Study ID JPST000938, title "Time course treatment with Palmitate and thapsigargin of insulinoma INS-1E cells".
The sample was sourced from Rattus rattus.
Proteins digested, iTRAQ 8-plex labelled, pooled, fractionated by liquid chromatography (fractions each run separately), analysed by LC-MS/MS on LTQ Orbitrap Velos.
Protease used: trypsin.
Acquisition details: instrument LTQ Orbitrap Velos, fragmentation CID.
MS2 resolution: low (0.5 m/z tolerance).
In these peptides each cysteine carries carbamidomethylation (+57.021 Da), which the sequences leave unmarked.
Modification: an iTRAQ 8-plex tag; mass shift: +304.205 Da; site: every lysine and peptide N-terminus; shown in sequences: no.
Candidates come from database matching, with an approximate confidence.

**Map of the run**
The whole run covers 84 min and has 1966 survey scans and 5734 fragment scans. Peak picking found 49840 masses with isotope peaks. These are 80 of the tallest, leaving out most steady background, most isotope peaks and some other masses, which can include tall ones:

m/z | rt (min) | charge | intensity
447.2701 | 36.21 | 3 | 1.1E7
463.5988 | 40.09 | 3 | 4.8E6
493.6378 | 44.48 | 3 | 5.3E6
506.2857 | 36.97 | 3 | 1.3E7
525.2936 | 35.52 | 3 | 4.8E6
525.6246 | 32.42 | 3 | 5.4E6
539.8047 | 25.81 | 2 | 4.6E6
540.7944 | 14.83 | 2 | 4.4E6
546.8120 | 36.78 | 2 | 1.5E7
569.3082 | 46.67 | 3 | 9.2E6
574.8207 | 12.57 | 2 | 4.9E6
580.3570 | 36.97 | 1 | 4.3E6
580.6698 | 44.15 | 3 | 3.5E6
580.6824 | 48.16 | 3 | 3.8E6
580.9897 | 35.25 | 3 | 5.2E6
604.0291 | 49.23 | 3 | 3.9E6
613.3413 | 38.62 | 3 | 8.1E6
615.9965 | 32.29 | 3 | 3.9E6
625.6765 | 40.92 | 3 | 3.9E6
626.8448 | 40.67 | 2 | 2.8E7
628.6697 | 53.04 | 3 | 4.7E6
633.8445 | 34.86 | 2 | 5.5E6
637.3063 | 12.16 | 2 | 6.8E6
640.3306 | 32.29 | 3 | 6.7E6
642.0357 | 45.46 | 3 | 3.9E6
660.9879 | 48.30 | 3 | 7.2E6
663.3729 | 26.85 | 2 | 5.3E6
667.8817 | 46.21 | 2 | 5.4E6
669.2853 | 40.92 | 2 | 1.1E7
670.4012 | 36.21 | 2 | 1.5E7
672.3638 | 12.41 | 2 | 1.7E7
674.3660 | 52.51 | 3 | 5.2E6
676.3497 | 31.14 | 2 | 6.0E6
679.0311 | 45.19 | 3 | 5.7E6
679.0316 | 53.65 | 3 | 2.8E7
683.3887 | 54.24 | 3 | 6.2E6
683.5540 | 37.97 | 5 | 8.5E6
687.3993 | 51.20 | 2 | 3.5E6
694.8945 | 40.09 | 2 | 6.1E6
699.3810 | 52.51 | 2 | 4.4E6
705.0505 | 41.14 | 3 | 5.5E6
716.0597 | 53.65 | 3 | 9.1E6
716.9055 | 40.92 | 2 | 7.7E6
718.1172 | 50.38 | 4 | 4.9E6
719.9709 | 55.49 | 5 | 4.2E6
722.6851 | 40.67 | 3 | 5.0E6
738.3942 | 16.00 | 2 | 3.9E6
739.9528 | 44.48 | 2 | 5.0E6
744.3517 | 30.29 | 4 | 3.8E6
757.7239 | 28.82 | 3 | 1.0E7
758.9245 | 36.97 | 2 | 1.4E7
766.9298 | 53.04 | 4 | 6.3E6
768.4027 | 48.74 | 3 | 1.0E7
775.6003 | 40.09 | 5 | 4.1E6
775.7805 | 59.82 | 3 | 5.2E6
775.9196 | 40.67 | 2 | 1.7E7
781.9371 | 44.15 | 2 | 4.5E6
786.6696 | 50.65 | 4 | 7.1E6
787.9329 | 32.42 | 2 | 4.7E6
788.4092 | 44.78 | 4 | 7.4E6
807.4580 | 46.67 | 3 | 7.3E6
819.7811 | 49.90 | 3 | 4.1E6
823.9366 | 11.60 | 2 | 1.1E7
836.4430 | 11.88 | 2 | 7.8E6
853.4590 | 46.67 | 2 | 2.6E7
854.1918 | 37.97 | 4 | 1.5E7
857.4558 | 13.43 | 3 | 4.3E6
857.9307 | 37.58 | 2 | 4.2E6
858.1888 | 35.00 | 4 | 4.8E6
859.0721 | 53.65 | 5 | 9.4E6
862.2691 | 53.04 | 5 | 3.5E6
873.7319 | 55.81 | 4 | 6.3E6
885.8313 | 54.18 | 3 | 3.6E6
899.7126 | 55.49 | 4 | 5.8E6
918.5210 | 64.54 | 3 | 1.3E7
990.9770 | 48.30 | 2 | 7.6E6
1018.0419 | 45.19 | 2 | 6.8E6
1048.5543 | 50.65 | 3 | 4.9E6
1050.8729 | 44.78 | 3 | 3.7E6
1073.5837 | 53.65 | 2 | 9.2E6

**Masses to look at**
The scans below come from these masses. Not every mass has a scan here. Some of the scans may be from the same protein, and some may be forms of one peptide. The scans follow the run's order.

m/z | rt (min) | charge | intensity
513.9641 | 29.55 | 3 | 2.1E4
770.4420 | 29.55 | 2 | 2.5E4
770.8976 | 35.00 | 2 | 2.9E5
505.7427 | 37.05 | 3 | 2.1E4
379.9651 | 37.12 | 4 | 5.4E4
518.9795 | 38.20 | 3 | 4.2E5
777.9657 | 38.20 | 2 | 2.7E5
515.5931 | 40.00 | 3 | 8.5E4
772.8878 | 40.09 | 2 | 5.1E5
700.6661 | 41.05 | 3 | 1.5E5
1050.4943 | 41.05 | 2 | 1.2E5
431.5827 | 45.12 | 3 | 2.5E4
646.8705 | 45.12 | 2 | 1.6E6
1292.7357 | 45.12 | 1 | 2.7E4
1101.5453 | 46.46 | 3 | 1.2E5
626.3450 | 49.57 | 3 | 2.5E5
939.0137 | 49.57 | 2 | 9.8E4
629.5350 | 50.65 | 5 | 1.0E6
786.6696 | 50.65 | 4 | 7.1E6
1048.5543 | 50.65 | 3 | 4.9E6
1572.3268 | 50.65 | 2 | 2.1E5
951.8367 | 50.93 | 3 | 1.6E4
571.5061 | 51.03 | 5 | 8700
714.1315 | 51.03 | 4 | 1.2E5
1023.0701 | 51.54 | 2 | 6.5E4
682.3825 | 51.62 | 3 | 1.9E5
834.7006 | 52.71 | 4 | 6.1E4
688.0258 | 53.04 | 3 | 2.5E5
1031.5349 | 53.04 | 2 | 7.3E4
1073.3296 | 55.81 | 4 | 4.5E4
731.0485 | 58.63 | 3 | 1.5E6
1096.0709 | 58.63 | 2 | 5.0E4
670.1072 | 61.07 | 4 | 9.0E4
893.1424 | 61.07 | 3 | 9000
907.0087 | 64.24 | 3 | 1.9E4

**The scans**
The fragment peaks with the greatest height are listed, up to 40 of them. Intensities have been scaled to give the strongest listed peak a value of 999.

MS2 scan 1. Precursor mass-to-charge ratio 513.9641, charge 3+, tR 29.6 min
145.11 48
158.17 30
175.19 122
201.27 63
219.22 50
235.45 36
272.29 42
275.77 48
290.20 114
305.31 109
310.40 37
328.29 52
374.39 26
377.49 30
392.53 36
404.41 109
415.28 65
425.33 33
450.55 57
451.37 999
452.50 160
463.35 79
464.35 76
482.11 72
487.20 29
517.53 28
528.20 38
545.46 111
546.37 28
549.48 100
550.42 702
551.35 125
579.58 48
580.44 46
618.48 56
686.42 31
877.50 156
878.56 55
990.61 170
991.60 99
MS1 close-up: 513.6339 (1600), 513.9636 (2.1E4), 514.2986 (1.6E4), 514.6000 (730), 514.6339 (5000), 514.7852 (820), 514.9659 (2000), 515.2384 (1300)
Possible peptides:
* SASPDDIVK - 0.99
Peak assignments:
451.37 y1
452.50 y1 M+1
463.35 b2
545.46 b8++
550.42 y2 or b3
877.50 b6
878.56 b6 M+1
990.61 y6 or b7

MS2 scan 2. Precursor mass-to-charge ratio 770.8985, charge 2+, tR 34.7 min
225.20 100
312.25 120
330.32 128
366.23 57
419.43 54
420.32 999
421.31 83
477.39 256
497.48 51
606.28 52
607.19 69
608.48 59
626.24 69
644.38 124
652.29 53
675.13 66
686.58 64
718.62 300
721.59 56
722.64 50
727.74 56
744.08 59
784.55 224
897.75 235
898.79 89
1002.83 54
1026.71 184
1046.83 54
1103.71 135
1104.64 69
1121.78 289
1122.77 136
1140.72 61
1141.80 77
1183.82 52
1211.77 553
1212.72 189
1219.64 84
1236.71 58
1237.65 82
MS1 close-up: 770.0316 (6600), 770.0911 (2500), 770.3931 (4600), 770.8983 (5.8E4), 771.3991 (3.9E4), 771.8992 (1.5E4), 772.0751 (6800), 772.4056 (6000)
Possible peptides:
* DGPPLLENAHSS - 0.99
Peak assignments:
312.25 y3-H2O
330.32 y3
420.32 b1
421.31 b1 M+1
477.39 b2
626.24 y6-H2O
644.38 y6
675.13 b10++
718.62 b11++
784.55 b5
897.75 b6
898.79 b6 M+1
1026.71 b7
1103.71 y11-H2O
1121.78 y11
1140.72 b8
1183.82 a9
1211.77 b9
1212.72 b9 M+1

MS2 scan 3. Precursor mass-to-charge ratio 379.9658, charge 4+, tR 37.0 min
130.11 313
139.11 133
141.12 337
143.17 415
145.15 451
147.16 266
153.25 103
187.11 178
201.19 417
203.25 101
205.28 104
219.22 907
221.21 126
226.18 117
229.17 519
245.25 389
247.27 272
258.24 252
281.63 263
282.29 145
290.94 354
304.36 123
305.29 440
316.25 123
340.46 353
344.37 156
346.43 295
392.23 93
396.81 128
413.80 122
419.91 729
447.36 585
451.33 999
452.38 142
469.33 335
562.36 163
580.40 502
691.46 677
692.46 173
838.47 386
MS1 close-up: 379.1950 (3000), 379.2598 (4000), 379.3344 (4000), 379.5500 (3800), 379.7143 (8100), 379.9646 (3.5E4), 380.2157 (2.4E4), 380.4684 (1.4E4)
Possible peptides:
* AADEFVEK - 0.99
Peak assignments:
226.18 y1++
290.94 y2++
340.46 y3++
346.43 b4++
413.80 y4++
419.91 b5++
447.36 b2
451.33 y1
452.38 y1 M+1
469.33 b6++
580.40 y2
691.46 b4
692.46 b4 M+1
838.47 b5

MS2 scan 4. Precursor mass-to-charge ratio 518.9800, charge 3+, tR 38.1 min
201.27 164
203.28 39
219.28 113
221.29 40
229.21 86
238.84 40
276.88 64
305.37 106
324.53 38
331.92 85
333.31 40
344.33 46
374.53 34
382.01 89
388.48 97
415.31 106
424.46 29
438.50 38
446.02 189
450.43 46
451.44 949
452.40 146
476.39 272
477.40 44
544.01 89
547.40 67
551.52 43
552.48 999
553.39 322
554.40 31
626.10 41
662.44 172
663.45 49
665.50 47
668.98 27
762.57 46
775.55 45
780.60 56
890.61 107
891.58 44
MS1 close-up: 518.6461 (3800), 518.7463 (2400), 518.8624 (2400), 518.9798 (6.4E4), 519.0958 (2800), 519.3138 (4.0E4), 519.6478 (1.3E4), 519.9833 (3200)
Possible peptides:
* M(ox)PLLDIKT - 0.90
Peak assignments:
276.88 y2++
331.92 b3++
333.31 y3++
382.01 y4-H2O++
388.48 b4++
438.50 y5-H2O++
446.02 b5++
552.48 y2
553.39 y2 M+1
662.44 b3
663.45 b3 M+1
665.50 y3
762.57 y4-H2O
775.55 b4
780.60 y4
890.61 b5
891.58 b5 M+1

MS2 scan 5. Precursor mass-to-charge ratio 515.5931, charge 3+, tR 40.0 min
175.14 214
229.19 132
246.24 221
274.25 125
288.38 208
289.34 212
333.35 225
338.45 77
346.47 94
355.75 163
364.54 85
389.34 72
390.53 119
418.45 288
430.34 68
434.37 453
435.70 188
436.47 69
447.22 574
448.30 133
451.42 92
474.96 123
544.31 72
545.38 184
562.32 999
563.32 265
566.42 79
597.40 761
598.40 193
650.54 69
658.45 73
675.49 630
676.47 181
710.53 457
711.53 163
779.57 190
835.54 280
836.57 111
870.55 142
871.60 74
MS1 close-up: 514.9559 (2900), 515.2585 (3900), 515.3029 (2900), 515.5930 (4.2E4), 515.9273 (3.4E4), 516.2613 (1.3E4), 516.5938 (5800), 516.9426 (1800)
Possible peptides:
* EYLCLDNSAR - 0.99
Peak assignments:
175.14 y1
229.19 y2-NH3
246.24 y2
333.35 y3
338.45 y6++
418.45 y7++
430.34 y4-NH3
434.37 b1
447.22 y4
448.30 y4 M+1
474.96 y8++
544.31 y5-H2O
545.38 y5-NH3
562.32 y5
563.32 y5 M+1
597.40 b2
598.40 b2 M+1
650.54 b8++
658.45 y6-NH3
675.49 y6
676.47 y6 M+1
710.53 b3
711.53 b3 M+1
835.54 y7
836.57 y7 M+1
870.55 b4
871.60 b4 M+1

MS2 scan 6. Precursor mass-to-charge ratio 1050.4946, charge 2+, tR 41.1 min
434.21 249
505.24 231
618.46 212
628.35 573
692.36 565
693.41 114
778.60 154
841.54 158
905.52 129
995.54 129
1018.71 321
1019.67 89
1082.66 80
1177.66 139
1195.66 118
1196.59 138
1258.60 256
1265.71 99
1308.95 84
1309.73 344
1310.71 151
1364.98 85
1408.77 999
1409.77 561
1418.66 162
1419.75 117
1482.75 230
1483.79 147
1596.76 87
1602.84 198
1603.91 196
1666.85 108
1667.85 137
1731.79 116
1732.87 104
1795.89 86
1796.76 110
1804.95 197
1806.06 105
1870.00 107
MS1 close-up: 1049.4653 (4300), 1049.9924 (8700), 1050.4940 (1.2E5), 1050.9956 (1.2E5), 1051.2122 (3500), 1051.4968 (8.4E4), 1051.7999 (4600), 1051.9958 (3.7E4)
Possible peptides:
* EALCGCSINVPTM(ox)DGR - 0.99
Peak assignments:
434.21 b1
505.24 b2
618.46 b3
692.36 y6
693.41 y6 M+1
778.60 b4
905.52 y8
995.54 b6
1018.71 y9
1019.67 y9 M+1
1082.66 b7
1177.66 b8-H2O
1195.66 b8
1265.71 y11
1309.73 b9
1310.71 b9 M+1
1408.77 b10
1409.77 b10 M+1
1482.75 y13
1483.79 y13 M+1
1666.85 y15
1667.85 y15 M+1

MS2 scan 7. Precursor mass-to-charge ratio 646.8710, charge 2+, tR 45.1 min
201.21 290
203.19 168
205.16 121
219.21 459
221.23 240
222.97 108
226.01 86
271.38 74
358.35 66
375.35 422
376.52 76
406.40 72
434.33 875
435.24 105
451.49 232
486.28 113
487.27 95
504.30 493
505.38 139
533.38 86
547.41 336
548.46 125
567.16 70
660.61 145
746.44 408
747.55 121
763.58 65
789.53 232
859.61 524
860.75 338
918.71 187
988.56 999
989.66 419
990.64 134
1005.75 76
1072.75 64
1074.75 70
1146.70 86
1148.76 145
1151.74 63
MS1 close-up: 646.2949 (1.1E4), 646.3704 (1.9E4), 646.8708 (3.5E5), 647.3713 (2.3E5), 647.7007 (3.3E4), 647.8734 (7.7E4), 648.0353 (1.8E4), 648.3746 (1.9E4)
Possible peptides:
* EILEESLR - 0.99
Peak assignments:
271.38 y2-NH3
358.35 y3-NH3
375.35 y3
376.52 y3 M+1
406.40 a1
434.33 b1
435.24 b1 M+1
486.28 y4-H2O
504.30 y4
505.38 y4 M+1
547.41 b2
548.46 b2 M+1
660.61 b3
746.44 y6
747.55 y6 M+1
789.53 b4
859.61 y7
860.75 y7 M+1
918.71 b5
1005.75 b6

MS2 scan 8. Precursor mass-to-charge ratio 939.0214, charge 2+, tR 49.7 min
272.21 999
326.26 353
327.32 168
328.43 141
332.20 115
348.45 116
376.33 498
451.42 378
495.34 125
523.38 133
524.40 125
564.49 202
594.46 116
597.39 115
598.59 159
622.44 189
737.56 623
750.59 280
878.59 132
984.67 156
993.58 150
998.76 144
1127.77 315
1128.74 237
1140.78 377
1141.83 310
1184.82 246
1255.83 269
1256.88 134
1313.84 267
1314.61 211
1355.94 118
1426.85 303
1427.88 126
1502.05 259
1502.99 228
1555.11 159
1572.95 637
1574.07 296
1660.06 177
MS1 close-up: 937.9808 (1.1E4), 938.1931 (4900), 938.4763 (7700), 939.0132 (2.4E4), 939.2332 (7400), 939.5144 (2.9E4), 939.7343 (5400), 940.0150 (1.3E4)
Possible peptides:
* AFVDFNEGEIK - 0.90
Peak assignments:
348.45 a1
376.33 b1
451.42 y1
495.34 a2
523.38 b2
564.49 y2
594.46 a3
622.44 b3
737.56 b4
750.59 y4
993.58 y6
998.76 b6
1127.77 b7
1128.74 b7 M+1
1140.78 y7
1141.83 y7 M+1
1184.82 b8
1255.83 y8
1256.88 y8 M+1
1313.84 b9
1426.85 b10
1427.88 b10 M+1
1502.05 y10
1502.99 y10 M+1

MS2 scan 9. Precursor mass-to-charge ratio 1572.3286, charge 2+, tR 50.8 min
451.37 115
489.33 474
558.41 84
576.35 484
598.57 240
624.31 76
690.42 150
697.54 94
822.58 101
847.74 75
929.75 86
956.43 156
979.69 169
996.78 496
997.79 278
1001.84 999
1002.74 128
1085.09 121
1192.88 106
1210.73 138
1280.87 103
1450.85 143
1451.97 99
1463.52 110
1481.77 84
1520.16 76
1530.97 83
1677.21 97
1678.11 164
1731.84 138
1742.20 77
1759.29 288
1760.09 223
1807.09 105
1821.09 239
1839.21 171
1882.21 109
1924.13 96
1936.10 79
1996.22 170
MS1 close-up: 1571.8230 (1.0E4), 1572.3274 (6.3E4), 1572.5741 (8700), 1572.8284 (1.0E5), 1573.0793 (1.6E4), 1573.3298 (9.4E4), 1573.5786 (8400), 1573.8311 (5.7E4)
Possible peptides:
* LASGGPVDTGPEYQQEVDRELFK - 0.90
Peak assignments:
451.37 y1
489.33 b2
558.41 b3-H2O
576.35 b3
598.57 y2
690.42 b5
822.58 y4-H2O
979.69 y5-NH3
996.78 y5
997.79 y5 M+1
1001.84 b8
1002.74 b8 M+1
1192.88 y7-H2O
1210.73 y7
1450.85 y9-NH3
1451.97 y9-NH3 M+1
1530.97 b13-H2O
1742.20 y11-NH3

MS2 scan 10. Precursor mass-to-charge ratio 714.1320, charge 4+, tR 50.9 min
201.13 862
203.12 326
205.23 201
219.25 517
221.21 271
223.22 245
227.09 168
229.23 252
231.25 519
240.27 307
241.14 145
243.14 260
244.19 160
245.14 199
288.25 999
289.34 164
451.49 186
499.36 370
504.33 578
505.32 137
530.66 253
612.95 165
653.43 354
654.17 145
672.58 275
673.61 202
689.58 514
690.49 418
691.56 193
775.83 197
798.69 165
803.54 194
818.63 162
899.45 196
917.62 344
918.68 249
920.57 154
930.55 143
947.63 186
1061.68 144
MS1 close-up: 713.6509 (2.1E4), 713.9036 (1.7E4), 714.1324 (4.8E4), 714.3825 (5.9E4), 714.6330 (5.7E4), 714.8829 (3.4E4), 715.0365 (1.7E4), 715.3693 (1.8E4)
Possible peptides:
* RLDEELEDAEKNLGESEIR - 0.99
Peak assignments:
231.25 b1++
288.25 y2
504.33 y4
505.32 y4 M+1
672.58 b3-NH3 or y6-H2O
689.58 b3
690.49 y6
691.56 y6 M+1
775.83 y11++
798.69 y18+++
803.54 y7
818.63 b4
917.62 y8
918.68 y8 M+1
930.55 b5-NH3
947.63 b5

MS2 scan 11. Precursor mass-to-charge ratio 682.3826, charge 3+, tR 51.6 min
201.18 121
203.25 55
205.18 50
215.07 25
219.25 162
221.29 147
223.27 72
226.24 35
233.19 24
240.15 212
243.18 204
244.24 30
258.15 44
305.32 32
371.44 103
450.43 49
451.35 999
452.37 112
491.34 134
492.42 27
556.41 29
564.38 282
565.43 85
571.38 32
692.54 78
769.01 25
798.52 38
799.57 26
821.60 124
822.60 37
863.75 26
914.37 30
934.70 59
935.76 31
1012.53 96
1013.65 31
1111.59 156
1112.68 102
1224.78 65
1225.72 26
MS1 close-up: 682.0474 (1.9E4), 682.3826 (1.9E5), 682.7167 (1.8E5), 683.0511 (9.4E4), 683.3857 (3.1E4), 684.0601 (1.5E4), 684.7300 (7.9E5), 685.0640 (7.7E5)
Possible peptides:
* SVYENDVLEQLK - 0.99
Peak assignments:
226.24 y1++
451.35 y1
452.37 y1 M+1
491.34 b2
492.42 b2 M+1
556.41 b7++
564.38 y2
565.43 y2 M+1
692.54 y3
769.01 y10-H2O++
821.60 y4
822.60 y4 M+1
934.70 y5
935.76 y5 M+1
1012.53 b6
1013.65 b6 M+1
1111.59 b7
1112.68 b7 M+1
1224.78 b8
1225.72 b8 M+1

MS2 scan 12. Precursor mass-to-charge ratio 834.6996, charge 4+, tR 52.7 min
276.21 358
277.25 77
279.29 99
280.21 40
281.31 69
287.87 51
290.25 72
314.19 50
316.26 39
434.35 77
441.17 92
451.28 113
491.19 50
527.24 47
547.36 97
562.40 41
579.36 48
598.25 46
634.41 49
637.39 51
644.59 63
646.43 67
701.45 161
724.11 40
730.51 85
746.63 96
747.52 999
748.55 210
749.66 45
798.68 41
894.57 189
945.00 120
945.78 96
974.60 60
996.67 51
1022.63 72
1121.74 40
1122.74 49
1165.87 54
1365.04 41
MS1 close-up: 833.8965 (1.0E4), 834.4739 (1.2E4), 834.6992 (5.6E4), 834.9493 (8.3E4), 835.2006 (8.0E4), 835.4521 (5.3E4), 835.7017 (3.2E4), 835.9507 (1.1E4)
Possible peptides:
* LLIEM(ox)EQRLEQGQPIDDLM(ox)PAQK - 0.90
Peak assignments:
290.25 y2++
434.35 y1-NH3
451.28 y1
579.36 y2
644.59 b3
724.11 b9++
730.51 y4-NH3
747.52 y4
748.55 y4 M+1
894.57 y5
945.00 b13++
1122.74 y7

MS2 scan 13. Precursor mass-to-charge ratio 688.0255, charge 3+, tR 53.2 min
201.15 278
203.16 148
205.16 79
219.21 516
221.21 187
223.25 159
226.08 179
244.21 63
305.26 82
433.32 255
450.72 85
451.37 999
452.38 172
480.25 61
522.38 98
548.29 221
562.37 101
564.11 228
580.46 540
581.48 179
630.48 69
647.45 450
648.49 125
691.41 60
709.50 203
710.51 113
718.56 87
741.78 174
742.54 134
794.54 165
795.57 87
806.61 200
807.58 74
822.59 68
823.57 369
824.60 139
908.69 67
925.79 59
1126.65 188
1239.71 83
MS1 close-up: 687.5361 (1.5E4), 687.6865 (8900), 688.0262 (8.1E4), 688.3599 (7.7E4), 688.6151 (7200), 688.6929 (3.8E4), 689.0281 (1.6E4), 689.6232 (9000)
Possible peptides:
* QDVFNW(diox)LNEEK - 0.90
Peak assignments:
433.32 b1
451.37 y1
452.38 y1 M+1
548.29 b2
562.37 y2-H2O
564.11 b6++
580.46 y2
581.48 y2 M+1
630.48 b3-NH3
647.45 b3
648.49 b3 M+1
691.41 y3-H2O
709.50 y3
710.51 y3 M+1
741.78 b9++
794.54 b4
795.57 b4 M+1
823.57 y4
824.60 y4 M+1
908.69 b5
1126.65 b6
1239.71 b7

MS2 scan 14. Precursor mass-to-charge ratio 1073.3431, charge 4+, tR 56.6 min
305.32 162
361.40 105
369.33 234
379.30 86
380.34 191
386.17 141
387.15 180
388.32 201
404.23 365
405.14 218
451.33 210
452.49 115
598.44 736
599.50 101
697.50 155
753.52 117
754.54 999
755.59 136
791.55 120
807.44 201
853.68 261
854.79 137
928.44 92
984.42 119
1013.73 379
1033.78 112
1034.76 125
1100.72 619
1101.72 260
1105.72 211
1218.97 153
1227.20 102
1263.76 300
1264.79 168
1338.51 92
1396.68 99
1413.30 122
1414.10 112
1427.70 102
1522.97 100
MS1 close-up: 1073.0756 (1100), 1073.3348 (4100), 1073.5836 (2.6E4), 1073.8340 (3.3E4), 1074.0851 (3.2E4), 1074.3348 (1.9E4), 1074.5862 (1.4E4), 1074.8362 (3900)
Possible peptides: unassigned

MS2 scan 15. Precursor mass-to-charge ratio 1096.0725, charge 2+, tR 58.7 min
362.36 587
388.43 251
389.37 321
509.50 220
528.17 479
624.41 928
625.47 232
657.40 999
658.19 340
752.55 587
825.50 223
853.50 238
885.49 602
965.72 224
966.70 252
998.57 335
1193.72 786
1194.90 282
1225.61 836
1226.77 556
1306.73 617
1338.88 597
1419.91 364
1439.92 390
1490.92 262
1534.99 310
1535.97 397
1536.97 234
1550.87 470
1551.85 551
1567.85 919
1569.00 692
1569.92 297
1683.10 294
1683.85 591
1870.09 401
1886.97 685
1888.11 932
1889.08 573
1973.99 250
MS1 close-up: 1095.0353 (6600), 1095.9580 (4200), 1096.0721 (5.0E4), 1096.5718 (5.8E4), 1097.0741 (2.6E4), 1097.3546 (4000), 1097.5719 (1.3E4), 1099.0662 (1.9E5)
Possible peptides:
* GFDQTINLILDESHER - 0.99
Peak assignments:
362.36 b1
509.50 b2
528.17 y4
624.41 b3
625.47 b3 M+1
657.40 y5
752.55 b4
825.50 a5
853.50 b5
885.49 y7
966.70 b6
998.57 y8
1193.72 b8
1194.90 b8 M+1
1225.61 y10
1226.77 y10 M+1
1306.73 b9
1338.88 y11
1419.91 b10
1439.92 y12
1534.99 b11
1550.87 y13-NH3
1551.85 y13-NH3 M+1
1567.85 y13
1569.00 y13 M+1
1683.10 y14
1870.09 b14-H2O
1888.11 b14
1889.08 b14 M+1

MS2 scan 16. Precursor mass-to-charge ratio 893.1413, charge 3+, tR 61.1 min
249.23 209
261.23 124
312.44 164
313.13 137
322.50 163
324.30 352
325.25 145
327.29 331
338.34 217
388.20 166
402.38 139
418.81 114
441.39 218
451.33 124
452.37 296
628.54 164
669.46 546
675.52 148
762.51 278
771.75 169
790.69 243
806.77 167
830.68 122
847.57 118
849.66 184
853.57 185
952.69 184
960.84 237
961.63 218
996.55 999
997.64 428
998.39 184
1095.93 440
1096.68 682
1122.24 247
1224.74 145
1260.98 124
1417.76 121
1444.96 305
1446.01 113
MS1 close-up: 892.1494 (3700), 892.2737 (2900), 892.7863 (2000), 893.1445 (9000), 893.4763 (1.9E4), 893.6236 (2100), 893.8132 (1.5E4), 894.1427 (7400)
Possible peptides:
* LQEDGLLADVSHVIVDEVHER - 0.90
Peak assignments:
338.34 b3++
441.39 y3
669.46 y5
675.52 b3
790.69 b4
830.68 b5-NH3
847.57 b5
960.84 b6
996.55 y8
997.64 y8 M+1
1095.93 y9

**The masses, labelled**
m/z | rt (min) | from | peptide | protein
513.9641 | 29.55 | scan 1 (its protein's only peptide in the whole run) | SASPDDIVK | Hbs1l (rests on one peptide)
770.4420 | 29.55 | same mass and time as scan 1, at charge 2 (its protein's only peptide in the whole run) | SASPDDIVK | Hbs1l (rests on one peptide)
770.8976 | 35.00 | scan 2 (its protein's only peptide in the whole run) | DGPPLLENAHSS | Sos1 (rests on one peptide)
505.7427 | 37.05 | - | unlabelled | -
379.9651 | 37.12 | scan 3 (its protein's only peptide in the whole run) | AADEFVEK | Hadh (rests on one peptide)
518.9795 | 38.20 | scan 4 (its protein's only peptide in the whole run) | M(ox)PLLDIKT | Smim29 (rests on one peptide)
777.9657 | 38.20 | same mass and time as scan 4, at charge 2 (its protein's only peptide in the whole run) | M(ox)PLLDIKT | Smim29 (rests on one peptide)
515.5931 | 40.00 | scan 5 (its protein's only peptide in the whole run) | EYLCLDNSAR | Cemip2 (rests on one peptide)
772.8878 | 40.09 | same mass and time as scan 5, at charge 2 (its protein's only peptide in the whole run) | EYLCLDNSAR | Cemip2 (rests on one peptide)
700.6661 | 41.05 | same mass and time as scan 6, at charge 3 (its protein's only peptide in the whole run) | EALCGCSINVPTM(ox)DGR | Dnajb4 (rests on one peptide)
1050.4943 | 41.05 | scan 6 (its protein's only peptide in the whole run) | EALCGCSINVPTM(ox)DGR | Dnajb4 (rests on one peptide)
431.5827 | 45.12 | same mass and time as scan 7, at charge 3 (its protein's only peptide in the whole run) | EILEESLR | Pdcd6ip (rests on one peptide)
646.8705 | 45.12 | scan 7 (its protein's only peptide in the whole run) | EILEESLR | Pdcd6ip (rests on one peptide)
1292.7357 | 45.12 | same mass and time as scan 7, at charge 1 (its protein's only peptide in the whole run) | EILEESLR | Pdcd6ip (rests on one peptide)
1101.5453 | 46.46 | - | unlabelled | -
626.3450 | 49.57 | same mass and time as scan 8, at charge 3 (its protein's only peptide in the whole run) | AFVDFNEGEIK | Ocrl (rests on one peptide)
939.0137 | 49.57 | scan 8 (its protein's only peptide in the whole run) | AFVDFNEGEIK | Ocrl (rests on one peptide)
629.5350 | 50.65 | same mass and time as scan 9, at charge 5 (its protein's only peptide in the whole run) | LASGGPVDTGPEYQQEVDRELFK | Atp5pf (rests on one peptide)
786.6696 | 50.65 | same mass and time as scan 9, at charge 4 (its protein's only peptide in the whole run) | LASGGPVDTGPEYQQEVDRELFK | Atp5pf (rests on one peptide)
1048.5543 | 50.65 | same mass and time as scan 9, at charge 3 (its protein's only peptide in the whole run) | LASGGPVDTGPEYQQEVDRELFK | Atp5pf (rests on one peptide)
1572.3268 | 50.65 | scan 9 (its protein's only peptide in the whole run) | LASGGPVDTGPEYQQEVDRELFK | Atp5pf (rests on one peptide)
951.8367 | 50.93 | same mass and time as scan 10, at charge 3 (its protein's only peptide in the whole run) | RLDEELEDAEKNLGESEIR | Psmd6 (rests on one peptide)
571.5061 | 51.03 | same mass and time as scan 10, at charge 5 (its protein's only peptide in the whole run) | RLDEELEDAEKNLGESEIR | Psmd6 (rests on one peptide)
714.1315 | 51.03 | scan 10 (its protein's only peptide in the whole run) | RLDEELEDAEKNLGESEIR | Psmd6 (rests on one peptide)
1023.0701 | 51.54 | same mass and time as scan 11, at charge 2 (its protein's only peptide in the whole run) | SVYENDVLEQLK | Regulation of nuclear pre-mRNA domain-containing protein 1A (A6J2K6) (rests on one peptide)
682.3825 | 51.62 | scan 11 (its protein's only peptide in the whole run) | SVYENDVLEQLK | Regulation of nuclear pre-mRNA domain-containing protein 1A (A6J2K6) (rests on one peptide)
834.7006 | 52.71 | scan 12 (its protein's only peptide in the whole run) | LLIEM(ox)EQRLEQGQPIDDLM(ox)PAQK | Ckb (rests on one peptide)
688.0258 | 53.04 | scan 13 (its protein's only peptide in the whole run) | QDVFNW(diox)LNEEK | Ppp6r1 (rests on one peptide)
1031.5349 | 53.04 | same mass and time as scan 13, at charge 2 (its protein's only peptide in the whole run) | QDVFNW(diox)LNEEK | Ppp6r1 (rests on one peptide)
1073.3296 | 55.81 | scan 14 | unlabelled | -
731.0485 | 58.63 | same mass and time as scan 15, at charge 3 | GFDQTINLILDESHER | Lsm8
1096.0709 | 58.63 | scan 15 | GFDQTINLILDESHER | Lsm8
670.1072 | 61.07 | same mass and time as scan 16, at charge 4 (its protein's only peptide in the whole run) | LQEDGLLADVSHVIVDEVHER | Dhx29 (rests on one peptide)
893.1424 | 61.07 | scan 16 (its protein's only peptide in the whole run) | LQEDGLLADVSHVIVDEVHER | Dhx29 (rests on one peptide)
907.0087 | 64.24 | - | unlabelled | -